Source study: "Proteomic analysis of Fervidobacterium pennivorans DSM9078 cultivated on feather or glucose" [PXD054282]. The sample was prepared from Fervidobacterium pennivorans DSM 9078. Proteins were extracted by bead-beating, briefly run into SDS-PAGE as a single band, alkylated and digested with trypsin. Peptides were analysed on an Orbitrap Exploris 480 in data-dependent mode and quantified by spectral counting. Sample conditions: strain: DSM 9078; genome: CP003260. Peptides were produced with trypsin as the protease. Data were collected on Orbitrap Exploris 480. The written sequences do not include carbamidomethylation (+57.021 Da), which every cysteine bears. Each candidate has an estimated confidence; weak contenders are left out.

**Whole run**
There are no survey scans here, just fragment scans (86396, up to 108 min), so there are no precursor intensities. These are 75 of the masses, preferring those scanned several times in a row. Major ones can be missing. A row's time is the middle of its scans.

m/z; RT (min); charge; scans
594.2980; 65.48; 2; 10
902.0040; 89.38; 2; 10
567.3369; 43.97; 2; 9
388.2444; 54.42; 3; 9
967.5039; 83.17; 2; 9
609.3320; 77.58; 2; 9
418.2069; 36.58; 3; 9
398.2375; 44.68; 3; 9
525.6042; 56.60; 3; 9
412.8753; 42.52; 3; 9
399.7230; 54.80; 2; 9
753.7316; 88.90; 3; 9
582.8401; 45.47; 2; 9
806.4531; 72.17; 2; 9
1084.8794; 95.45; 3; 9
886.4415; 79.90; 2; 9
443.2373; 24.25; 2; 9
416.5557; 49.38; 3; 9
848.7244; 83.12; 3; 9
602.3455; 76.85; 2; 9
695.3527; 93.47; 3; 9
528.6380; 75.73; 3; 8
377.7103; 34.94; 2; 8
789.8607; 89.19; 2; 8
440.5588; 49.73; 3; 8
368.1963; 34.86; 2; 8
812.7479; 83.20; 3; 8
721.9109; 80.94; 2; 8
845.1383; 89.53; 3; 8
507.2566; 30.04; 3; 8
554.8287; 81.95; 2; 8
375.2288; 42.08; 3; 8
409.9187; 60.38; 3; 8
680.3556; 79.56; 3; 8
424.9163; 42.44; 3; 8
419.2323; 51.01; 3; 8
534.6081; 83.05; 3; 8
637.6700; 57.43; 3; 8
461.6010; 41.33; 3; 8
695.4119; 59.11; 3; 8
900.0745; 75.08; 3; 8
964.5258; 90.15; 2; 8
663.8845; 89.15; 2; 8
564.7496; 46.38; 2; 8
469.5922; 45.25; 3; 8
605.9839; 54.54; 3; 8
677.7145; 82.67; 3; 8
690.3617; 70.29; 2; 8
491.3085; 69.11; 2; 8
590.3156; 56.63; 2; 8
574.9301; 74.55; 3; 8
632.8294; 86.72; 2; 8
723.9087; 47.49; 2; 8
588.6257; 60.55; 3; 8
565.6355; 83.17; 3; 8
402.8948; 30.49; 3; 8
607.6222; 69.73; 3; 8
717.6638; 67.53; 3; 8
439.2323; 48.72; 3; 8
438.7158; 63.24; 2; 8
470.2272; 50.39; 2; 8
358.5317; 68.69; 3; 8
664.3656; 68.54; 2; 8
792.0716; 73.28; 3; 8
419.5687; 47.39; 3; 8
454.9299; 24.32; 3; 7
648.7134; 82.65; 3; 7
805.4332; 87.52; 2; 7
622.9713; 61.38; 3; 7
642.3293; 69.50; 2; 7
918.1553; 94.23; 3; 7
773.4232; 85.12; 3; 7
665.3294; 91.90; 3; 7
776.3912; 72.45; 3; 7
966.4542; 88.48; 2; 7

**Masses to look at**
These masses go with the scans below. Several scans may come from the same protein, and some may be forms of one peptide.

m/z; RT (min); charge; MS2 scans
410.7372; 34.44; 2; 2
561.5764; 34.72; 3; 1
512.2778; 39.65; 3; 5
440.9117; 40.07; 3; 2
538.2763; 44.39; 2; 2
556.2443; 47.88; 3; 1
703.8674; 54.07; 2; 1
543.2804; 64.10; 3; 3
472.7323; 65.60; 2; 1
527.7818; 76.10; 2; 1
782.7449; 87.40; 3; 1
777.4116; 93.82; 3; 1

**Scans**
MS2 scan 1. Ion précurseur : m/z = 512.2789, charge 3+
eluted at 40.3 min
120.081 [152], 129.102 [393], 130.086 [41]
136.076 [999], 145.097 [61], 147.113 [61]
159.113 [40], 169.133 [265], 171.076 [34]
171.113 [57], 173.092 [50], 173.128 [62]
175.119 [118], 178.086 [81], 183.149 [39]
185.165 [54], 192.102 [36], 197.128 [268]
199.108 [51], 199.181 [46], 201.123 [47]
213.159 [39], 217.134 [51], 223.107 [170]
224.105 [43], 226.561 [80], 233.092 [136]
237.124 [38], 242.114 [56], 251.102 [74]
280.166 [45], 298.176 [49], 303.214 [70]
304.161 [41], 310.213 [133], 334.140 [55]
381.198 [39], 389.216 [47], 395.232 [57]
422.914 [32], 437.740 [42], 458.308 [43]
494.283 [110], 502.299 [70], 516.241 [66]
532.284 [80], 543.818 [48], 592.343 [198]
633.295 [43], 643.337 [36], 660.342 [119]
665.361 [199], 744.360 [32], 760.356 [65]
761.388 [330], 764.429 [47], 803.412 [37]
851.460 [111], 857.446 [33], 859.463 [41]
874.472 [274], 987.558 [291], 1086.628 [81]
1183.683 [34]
Possible peptides:
#1 YSTPVLLTQNDRK [99%]
Ions assigned: 129.102 = y1-18, 130.086 = y1-17, 136.076 = Y immonium, 147.113 = y1, 169.133 = internal-PV-28, 171.113 = internal-TP-28, 185.165 = internal-VL-28, 197.128 = internal-PV, 199.108 = internal-TP, 213.159 = internal-VL, 223.107 = a2, 233.092 = b2-18, 251.102 = b2, 280.166 = internal-TPV-18, 298.176 = internal-TPV, 303.214 = y2, 310.213 = internal-PVL, 334.140 = b3-18, 381.198 = y6^2, 395.232 = y10^3, 437.740 = y7^2, 494.283 = y8^2, 532.284 = y4, 543.818 = y9^2, 592.343 = y10^2, 660.342 = y5, 744.360 = y6-17, 761.388 = y6, 857.446 = y7-17, 874.472 = y7, 987.558 = y8, 1086.628 = y9, 1183.683 = y10

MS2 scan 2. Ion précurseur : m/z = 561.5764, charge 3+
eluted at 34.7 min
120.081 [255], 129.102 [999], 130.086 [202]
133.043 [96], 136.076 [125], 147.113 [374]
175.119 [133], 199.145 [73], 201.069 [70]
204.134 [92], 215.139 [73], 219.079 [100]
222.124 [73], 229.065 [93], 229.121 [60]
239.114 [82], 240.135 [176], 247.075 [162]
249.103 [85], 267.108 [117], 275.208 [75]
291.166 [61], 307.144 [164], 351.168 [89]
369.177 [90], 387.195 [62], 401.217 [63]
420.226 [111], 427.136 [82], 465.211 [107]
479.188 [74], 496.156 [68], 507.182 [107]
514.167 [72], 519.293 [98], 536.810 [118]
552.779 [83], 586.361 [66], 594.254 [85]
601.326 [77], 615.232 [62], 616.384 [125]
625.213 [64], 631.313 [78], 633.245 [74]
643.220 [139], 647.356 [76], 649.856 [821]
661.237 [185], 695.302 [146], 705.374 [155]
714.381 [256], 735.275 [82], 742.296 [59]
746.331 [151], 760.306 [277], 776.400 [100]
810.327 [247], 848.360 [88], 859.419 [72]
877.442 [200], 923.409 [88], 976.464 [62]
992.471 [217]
Possible peptides:
#1 EHCSFVIDTENM(+15.99)GK [99%]
Ions assigned: 120.081 = F immonium, 129.102 = y1-18, 130.086 = y1-17, 133.043 = C(cam) immonium, 147.113 = y1, 204.134 = y2, 239.114 = a2, 267.108 = b2, 351.168 = y3, 427.136 = b3, 465.211 = y4, 496.156 = b4-18, 514.167 = b4, 594.254 = y5, 633.245 = a5, 643.220 = b5-18, 661.237 = b5, 695.302 = y6, 742.296 = b6-18, 746.331 = y7-64, 760.306 = b6, 810.327 = y7, 923.409 = y8

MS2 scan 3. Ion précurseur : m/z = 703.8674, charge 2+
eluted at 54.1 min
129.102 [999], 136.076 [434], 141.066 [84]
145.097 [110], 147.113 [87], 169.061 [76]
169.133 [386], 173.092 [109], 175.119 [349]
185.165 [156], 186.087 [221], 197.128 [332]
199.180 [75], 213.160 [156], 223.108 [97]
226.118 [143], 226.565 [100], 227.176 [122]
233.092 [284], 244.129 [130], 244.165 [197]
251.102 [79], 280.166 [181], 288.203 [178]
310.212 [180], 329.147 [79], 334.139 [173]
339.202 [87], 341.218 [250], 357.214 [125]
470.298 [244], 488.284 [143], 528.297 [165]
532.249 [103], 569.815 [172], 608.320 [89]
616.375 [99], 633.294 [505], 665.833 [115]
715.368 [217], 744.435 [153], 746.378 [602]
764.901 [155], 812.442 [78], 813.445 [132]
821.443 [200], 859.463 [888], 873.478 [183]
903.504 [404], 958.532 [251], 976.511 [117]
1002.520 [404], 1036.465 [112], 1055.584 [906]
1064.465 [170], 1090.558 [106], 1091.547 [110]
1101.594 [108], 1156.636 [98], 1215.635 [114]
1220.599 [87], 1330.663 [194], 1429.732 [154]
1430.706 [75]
Relative to scan 1, this peptide measures about 128.09 Da lighter. Shared peaks include scan 1's b2. Moved by the same mass: scan 1's y2 to 175.119 (y1 here), y5 to 532.249 (y4 here), y6 to 633.294 (y5 here), y7 to 746.378 (y6 here), y8 to 859.463 (y7 here).
Possible peptides:
#1 YSTPVLLTQNDR [99%]
Ions assigned: 136.076 = Y immonium, 175.119 = y1, 223.108 = a2, 233.092 = b2-18, 251.102 = b2, 310.212 = internal-PVL, 334.139 = b3-18, 528.297 = y9^2, 532.249 = y4, 569.815 = y10-18^2, 633.294 = y5, 746.378 = y6, 859.463 = y7, 958.532 = y8, 1055.584 = y9, 1156.636 = y10

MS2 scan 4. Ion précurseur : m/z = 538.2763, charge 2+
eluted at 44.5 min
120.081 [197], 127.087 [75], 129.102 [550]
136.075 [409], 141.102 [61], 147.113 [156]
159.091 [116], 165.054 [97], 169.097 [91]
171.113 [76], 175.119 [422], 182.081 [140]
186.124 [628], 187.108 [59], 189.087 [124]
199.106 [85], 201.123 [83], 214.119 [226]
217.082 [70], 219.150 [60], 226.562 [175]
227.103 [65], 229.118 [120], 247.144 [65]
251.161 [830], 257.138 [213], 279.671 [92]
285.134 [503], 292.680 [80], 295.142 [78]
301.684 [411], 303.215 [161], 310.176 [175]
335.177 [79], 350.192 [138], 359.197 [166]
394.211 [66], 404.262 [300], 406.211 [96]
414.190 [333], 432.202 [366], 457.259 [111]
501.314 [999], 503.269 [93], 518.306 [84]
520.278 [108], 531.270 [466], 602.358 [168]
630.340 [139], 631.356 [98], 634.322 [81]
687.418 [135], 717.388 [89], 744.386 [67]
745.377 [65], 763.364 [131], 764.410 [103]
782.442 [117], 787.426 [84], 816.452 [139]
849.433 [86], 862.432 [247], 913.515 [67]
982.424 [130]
Possible peptides:
#1 NVVEIDAGMK [90%]
Ions assigned: 129.102 = y1-18, 147.113 = y1, 186.124 = a2, 214.119 = b2, 335.177 = y3, 406.211 = y4, 634.322 = y6, 763.364 = y7, 862.432 = y8

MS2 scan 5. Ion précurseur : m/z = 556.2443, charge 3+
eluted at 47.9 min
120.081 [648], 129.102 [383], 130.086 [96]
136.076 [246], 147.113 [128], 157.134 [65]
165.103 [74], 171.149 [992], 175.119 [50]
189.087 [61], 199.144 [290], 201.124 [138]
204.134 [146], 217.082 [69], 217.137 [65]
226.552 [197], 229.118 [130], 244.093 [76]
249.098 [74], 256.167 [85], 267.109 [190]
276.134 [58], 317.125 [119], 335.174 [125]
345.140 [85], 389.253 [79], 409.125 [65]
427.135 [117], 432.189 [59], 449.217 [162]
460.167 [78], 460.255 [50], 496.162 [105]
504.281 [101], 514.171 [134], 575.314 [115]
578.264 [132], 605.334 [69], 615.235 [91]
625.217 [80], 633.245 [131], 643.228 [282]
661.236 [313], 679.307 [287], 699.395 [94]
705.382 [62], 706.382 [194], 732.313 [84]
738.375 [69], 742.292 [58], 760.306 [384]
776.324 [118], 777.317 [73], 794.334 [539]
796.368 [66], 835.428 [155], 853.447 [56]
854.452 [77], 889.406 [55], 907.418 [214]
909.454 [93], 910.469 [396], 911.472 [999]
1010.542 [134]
Against scan 2, the neutral mass is about 16.00 Da lighter. Recurring here: that scan's b2, b3, b4, b5, b6, y1 and y2. Moved by the same mass: that scan's y3 to 335.174, y4 to 449.217, y5 to 578.264, y6 to 679.307, y7 to 794.334.
Possible peptides:
#1 EHCSFVIDTENMGK [99%]
Ions assigned: 120.081 = F immonium, 129.102 = y1-18, 130.086 = y1-17, 147.113 = y1, 189.087 = internal-DT-28, 201.124 = internal-ID-28, 204.134 = y2, 217.082 = internal-DT, 229.118 = internal-ID, 244.093 = internal-EN, 249.098 = b2-18, 267.109 = b2, 335.174 = y3, 345.140 = internal-TEN, 409.125 = b3-18, 427.135 = b3, 432.189 = y4-17, 449.217 = y4, 460.167 = internal-DTEN, 496.162 = b4-18, 514.171 = b4, 578.264 = y5, 633.245 = a5, 643.228 = b5-18, 661.236 = b5, 679.307 = y6, 732.313 = a6, 742.292 = b6-18, 760.306 = b6, 776.324 = y7-18, 794.334 = y7, 889.406 = y8-18, 907.418 = y8

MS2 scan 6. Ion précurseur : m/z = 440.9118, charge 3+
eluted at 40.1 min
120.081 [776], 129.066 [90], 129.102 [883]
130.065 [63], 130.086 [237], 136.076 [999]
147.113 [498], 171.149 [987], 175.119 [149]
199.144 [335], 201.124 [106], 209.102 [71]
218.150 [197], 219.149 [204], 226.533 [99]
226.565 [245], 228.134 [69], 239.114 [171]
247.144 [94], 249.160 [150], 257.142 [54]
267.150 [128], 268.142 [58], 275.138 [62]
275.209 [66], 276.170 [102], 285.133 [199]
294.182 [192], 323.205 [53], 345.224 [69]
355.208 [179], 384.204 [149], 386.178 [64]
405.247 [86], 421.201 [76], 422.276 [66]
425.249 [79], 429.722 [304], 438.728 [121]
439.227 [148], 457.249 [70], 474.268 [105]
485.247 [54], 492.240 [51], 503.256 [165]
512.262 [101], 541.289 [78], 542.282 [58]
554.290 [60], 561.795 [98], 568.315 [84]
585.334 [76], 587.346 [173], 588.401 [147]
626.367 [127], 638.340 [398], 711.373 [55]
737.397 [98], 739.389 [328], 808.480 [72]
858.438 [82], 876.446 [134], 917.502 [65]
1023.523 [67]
Possible peptides:
#1 VVVFHTPWHAK [99%]
Ions assigned: 120.081 = F immonium, 129.102 = y1-18, 130.086 = y1-17, 147.113 = y1, 171.149 = a2, 199.144 = b2, 201.124 = y2-17, 209.102 = internal-HA, 218.150 = y2, 219.149 = internal-VF-28, 239.114 = internal-HT, 247.144 = internal-VF, 257.142 = internal-FH-28, 285.133 = internal-FH, 355.208 = y3, 384.204 = internal-VFH, 421.201 = internal-PWH, 429.722 = y7-18^2, 438.728 = y7^2, 485.247 = internal-VFHT, 503.256 = y8-18^2, 512.262 = y8^2, 541.289 = y4, 561.795 = y9^2, 638.340 = y5, 739.389 = y6, 858.438 = y7-18, 876.446 = y7, 1023.523 = y8

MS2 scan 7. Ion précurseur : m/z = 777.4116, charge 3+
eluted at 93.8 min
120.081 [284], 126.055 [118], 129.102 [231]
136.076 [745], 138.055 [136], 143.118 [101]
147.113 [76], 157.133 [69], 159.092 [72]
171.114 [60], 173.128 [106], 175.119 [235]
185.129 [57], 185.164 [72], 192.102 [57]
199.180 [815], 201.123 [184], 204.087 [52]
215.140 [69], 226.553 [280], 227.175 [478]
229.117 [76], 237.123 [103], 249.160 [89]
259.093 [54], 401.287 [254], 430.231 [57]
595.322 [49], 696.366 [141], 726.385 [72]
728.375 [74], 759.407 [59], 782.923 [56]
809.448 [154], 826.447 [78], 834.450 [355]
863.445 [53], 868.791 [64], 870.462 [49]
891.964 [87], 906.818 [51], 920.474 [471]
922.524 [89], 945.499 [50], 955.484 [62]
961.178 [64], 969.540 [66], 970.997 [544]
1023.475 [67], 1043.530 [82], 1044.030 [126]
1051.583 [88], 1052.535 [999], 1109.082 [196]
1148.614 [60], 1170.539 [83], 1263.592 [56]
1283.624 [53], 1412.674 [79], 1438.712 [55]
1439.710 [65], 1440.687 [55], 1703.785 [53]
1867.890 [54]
Possible peptides:
#1 ILYTGDIVMNRVEFYDIIR [99%]
Ions assigned: 120.081 = F immonium, 136.076 = Y immonium, 175.119 = y1, 199.180 = a2, 201.123 = internal-DI-28, 227.175 = b2, 229.117 = internal-DI, 401.287 = y3, 728.375 = y11^2, 826.447 = y6, 834.450 = y13^2, 891.964 = y14^2, 920.474 = y15^2, 955.484 = y7, 970.997 = y16^2, 1043.530 = y17-18^2, 1044.030 = y17-18^2 iso1, 1052.535 = y17^2, 1109.082 = y18^2, 1438.712 = y11-17, 1439.710 = y11-17 iso1

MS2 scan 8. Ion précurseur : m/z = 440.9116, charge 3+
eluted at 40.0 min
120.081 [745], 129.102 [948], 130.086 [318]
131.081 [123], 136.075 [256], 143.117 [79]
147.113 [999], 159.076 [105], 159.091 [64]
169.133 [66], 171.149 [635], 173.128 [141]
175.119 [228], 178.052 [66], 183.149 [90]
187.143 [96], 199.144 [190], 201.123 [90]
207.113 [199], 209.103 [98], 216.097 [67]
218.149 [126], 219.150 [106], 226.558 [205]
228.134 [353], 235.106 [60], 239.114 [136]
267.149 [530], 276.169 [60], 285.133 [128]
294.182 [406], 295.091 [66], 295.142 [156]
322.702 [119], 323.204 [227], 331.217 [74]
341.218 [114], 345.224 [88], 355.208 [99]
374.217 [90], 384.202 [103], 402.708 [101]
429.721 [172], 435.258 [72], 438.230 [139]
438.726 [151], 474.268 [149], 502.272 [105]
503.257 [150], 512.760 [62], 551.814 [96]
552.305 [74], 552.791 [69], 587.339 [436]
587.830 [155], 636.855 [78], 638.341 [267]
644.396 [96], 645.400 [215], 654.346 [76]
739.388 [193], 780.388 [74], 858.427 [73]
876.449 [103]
The same precursor as scan 6 and at about the same time. Shared peaks include that scan's b2, y1, y2, y3, y5, y6, y7 and y7^2.
Possible peptides:
#1 VVVFHTPWHAK [99%]
Ions assigned: 120.081 = F immonium, 129.102 = y1-18, 130.086 = y1-17, 147.113 = y1, 159.091 = W immonium, 171.149 = a2, 199.144 = b2, 201.123 = y2-17, 218.149 = y2, 355.208 = y3, 384.202 = internal-VFH, 429.721 = y7-18^2, 438.726 = y7^2, 503.257 = y8-18^2, 552.791 = y9-18^2, 638.341 = y5, 739.388 = y6, 876.449 = y7

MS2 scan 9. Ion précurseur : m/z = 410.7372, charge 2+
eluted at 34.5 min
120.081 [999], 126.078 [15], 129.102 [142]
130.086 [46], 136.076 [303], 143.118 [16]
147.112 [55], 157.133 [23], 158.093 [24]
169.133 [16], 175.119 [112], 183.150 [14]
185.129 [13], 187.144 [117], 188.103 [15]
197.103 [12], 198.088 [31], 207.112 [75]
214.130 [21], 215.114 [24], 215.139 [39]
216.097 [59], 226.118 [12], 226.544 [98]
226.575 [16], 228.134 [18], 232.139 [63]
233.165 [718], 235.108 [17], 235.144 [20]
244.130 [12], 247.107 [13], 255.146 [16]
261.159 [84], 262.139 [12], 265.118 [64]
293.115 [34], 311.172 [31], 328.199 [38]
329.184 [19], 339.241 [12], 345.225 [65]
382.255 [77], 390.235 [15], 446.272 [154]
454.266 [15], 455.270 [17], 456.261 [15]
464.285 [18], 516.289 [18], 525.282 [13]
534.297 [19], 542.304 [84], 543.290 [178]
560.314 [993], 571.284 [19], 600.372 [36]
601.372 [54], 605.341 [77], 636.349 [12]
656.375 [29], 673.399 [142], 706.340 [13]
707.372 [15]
Possible peptides:
#1 FINTIGR [99%]
Ions assigned: 120.081 = F immonium, 158.093 = y1-17, 175.119 = y1, 187.144 = internal-TI-28, 188.103 = internal-NT-28, 198.088 = internal-NT-18, 214.130 = y2-18, 215.114 = y2-17, 215.139 = internal-TI, 216.097 = internal-NT, 228.134 = internal-IN, 232.139 = y2, 233.165 = a2, 261.159 = b2, 311.172 = internal-INT-18, 328.199 = y3-17, 329.184 = internal-INT, 345.225 = y3, 446.272 = y4, 542.304 = y5-18, 543.290 = y5-17, 560.314 = y5, 656.375 = y6-17, 673.399 = y6

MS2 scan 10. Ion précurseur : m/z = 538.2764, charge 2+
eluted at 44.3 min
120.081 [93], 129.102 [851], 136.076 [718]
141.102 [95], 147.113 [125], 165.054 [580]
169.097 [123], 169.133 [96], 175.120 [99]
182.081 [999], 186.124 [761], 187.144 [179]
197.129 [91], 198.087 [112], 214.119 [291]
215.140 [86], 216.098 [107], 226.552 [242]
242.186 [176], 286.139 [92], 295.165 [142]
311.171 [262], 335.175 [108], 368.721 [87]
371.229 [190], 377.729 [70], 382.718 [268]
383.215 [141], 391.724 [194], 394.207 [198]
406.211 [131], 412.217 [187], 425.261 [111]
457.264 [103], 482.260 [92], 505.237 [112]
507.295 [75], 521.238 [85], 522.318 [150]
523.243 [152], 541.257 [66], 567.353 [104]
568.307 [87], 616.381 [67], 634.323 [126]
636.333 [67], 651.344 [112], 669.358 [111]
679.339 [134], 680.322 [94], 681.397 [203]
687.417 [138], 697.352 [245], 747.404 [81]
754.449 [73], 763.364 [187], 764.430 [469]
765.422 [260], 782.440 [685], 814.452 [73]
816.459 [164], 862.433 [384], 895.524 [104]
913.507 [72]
Same precursor as scan 4 and at about the same time. Recurring here: that scan's b2, y1, y3, y4, y6, y7 and y8.
Possible peptides:
#1 NVVEIDAGMK [99%]
Ions assigned: 129.102 = y1-18, 147.113 = y1, 186.124 = a2, 214.119 = b2, 335.175 = y3, 406.211 = y4, 521.238 = y5, 634.323 = y6, 763.364 = y7, 862.433 = y8

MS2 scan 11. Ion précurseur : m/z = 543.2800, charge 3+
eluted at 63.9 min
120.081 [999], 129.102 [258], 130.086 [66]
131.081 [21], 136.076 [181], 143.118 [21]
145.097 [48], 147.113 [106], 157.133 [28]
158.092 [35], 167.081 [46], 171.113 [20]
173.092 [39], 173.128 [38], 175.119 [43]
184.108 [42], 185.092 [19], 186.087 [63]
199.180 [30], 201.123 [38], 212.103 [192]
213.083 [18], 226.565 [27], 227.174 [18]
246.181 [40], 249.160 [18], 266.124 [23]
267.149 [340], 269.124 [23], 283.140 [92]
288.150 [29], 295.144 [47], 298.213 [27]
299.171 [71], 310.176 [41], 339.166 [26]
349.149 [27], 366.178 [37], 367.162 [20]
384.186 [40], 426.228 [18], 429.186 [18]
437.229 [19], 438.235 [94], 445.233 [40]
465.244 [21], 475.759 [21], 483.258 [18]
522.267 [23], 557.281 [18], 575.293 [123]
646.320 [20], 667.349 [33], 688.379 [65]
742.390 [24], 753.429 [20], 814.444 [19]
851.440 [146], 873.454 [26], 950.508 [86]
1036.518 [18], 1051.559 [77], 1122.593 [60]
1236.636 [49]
Possible peptides:
#1 FFPNATVYIHGAYK [99%]
Ions assigned: 120.081 = F immonium, 129.102 = y1-18, 130.086 = y1-17, 136.076 = Y immonium, 145.097 = internal-AT-28, 147.113 = y1, 158.092 = internal-NA-28, 173.092 = internal-AT, 173.128 = internal-TV-28, 184.108 = internal-PN-28, 186.087 = internal-NA, 201.123 = internal-TV, 212.103 = internal-PN, 266.124 = internal-HGA, 267.149 = a2, 283.140 = internal-PNA, 288.150 = y5^2, 295.144 = b2, 310.176 = y2, 384.186 = internal-PNAT, 426.228 = y7^2, 429.186 = internal-HGAY, 438.235 = y4, 445.233 = y12^3, 475.759 = y8^2, 483.258 = internal-PNATV, 575.293 = y5, 646.320 = internal-PNATVY, 667.349 = y12^2, 688.379 = y6, 851.440 = y7, 950.508 = y8, 1036.518 = b9-17, 1051.559 = y9, 1122.593 = y10, 1236.636 = y11

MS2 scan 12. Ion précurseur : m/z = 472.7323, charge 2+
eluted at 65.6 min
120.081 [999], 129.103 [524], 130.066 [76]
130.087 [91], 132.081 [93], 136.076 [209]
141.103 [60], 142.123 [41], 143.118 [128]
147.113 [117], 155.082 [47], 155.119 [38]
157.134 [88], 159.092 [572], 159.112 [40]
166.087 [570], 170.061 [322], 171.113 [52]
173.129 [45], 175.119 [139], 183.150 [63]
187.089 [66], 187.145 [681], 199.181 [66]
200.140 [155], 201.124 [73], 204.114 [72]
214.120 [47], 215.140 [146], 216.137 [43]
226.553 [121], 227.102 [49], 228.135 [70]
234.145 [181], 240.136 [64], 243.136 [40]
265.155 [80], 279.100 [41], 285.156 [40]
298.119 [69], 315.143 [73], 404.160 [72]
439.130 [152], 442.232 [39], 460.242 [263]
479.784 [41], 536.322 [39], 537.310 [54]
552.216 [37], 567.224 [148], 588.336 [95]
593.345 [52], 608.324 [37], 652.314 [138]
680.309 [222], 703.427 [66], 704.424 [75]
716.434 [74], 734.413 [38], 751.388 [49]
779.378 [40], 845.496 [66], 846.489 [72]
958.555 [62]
Possible peptides:
#1 KCDYIVF [95%]
Ions assigned: 120.081 = F immonium, 136.076 = Y immonium, 166.087 = y1, 265.155 = y2, 404.160 = b3, 439.130 = internal-CDY, 552.216 = internal-CDYI, 567.224 = b4, 652.314 = a5, 680.309 = b5, 779.378 = b6

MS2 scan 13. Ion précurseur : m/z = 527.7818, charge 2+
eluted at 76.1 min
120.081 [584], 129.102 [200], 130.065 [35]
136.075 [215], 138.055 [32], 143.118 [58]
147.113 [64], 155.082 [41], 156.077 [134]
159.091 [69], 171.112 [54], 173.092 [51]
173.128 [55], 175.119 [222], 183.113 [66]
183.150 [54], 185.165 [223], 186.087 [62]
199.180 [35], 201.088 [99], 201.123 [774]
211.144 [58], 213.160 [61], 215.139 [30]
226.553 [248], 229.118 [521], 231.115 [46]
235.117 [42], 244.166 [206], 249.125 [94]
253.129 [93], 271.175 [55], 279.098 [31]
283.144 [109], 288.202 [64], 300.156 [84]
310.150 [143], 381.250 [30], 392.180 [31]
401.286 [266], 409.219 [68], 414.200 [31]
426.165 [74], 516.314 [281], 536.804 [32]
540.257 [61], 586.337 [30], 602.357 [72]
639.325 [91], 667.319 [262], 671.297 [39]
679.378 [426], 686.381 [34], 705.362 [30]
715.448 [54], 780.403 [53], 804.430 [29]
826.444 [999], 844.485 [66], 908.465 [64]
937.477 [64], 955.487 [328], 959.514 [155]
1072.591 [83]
Relative to scan 7, the neutral mass is about 1275.66 Da lighter. Recurring here: that scan's y1, y3, y6 and y7.
Possible peptides:
#1 VEFYDIIR [99%]
Ions assigned: 120.081 = F immonium, 136.075 = Y immonium, 175.119 = y1, 201.123 = a2, 229.118 = b2, 271.175 = y2-17, 279.098 = internal-YD, 288.202 = y2, 392.180 = internal-YDI, 401.286 = y3, 426.165 = internal-FYD, 516.314 = y4, 679.378 = y5, 826.444 = y6, 937.477 = y7-18, 955.487 = y7
Apparently also in the isolation window: LVAEVIDELGIREK/3 at m/z 528.64, with 147.113 = y1, 213.160 = b2, 602.357 = y5, 715.448 = y6, 844.485 = y7, 959.514 = y8, 1072.591 = y9

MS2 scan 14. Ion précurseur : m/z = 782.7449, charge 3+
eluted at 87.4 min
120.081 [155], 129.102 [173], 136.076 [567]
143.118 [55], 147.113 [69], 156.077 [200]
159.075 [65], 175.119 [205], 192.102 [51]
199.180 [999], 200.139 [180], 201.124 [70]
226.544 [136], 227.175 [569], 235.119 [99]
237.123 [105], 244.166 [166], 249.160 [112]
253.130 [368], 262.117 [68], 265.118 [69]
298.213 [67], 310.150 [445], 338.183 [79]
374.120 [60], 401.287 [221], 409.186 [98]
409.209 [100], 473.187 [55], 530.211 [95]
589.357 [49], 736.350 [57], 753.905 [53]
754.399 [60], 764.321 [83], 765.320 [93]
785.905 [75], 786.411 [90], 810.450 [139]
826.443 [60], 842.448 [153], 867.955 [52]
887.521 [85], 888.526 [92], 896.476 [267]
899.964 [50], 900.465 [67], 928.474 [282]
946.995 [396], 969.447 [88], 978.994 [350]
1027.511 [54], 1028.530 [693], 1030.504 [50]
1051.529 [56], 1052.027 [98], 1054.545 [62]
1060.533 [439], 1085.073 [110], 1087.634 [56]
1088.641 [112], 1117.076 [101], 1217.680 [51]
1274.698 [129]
Relative to scan 7, the neutral mass is about 16.00 Da heavier. The peaks in common include that scan's b2, y1, y3 and y6. Shifted by that mass, divided by the ion's charge: that scan's y13^2 to 842.448, y14^2 to 899.964, y15^2 to 928.474, y16^2 to 978.994, y17^2 to 1060.533.
Possible peptides:
#1 ILYTGDIVM(+15.99)NRVEFYDIIR [99%]
Ions assigned: 120.081 = F immonium, 136.076 = Y immonium, 159.075 = internal-TG, 175.119 = y1, 199.180 = a2, 227.175 = b2, 237.123 = internal-YT-28, 265.118 = internal-YT, 401.287 = y3, 753.905 = y12-64^2, 785.905 = y12^2, 786.411 = y12^2 iso1, 810.450 = y13-64^2, 826.443 = y6, 842.448 = y13^2, 896.476 = y15-64^2, 899.964 = y14^2, 900.465 = y14^2 iso1, 928.474 = y15^2, 946.995 = y16-64^2, 978.994 = y16^2, 1028.530 = y17-64^2, 1051.529 = y17-18^2, 1052.027 = y17-17^2, 1054.545 = y8, 1060.533 = y17^2, 1085.073 = y18-64^2, 1117.076 = y18^2

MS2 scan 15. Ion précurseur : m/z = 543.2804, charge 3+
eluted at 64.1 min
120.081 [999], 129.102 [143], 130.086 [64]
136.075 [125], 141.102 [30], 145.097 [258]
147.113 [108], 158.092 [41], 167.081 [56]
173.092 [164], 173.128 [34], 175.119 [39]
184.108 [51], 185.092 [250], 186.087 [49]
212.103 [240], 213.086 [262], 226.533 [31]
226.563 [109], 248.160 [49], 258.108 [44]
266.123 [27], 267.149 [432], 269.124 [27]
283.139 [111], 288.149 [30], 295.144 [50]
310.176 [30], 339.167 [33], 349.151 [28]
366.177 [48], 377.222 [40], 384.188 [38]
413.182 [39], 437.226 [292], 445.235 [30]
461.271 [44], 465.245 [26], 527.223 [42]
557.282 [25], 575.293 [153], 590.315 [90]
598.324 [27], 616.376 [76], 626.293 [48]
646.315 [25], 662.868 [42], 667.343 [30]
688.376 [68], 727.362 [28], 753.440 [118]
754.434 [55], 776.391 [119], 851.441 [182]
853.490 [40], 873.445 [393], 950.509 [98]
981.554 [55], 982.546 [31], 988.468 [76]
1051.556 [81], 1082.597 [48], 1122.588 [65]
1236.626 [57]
The same precursor as scan 11 and at about the same time. The peaks in common include that scan's y6, y7, y8, y9, y10, y11, y12^2 and y12^3.
Possible peptides:
#1 FFPNATVYIHGAYK [99%]
Ions assigned: 120.081 = F immonium, 129.102 = y1-18, 130.086 = y1-17, 136.075 = Y immonium, 147.113 = y1, 266.123 = internal-HGA, 267.149 = a2, 283.139 = internal-PNA, 288.149 = y5^2, 295.144 = b2, 310.176 = y2, 384.188 = internal-PNAT, 445.235 = y12^3, 575.293 = y5, 646.315 = internal-PNATVY, 667.343 = y12^2, 688.376 = y6, 851.441 = y7, 950.509 = y8, 1051.556 = y9, 1122.588 = y10, 1236.626 = y11

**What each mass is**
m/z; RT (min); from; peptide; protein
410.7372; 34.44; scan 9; FINTIGR; Metallo-beta-lactamase domain-containing protein 1 (H9UAR0)
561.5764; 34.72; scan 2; EHCSFVIDTENM(+15.99)GK; Metallo-beta-lactamase domain-containing protein 1 (H9UAR0)
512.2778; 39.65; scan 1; YSTPVLLTQNDRK; Metallo-beta-lactamase domain-containing protein 1 (H9UAR0)
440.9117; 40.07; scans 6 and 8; VVVFHTPWHAK; Metallo-beta-lactamase domain-containing protein 1 (H9UAR0)
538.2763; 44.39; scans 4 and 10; NVVEIDAGMK; Metallo-beta-lactamase domain-containing protein 1 (H9UAR0)
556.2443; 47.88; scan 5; EHCSFVIDTENMGK; Metallo-beta-lactamase domain-containing protein 1 (H9UAR0)
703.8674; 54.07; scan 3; YSTPVLLTQNDR; Metallo-beta-lactamase domain-containing protein 1 (H9UAR0)
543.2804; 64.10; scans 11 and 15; FFPNATVYIHGAYK; Metallo-beta-lactamase domain-containing protein 1 (H9UAR0)
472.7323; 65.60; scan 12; KCDYIVF; Metallo-beta-lactamase domain-containing protein 1 (H9UAR0)
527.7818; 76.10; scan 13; VEFYDIIR; Metallo-beta-lactamase domain-containing protein 1 (H9UAR0)
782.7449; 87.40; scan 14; ILYTGDIVM(+15.99)NRVEFYDIIR; Metallo-beta-lactamase domain-containing protein 1 (H9UAR0)
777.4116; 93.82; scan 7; ILYTGDIVMNRVEFYDIIR; Metallo-beta-lactamase domain-containing protein 1 (H9UAR0)

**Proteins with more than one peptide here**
- Scans 1, 2, 3, 4, 5, 6, 7, 8, 9, 10, 11, 12, 13, 14 and 15: 10 peptides of Metallo-beta-lactamase domain-containing protein 1 (Ferpe_0464, H9UAR0). These scans cover residues 22-34, 80-93, 117-126, 132-175 and 185-198 of its 212 residues.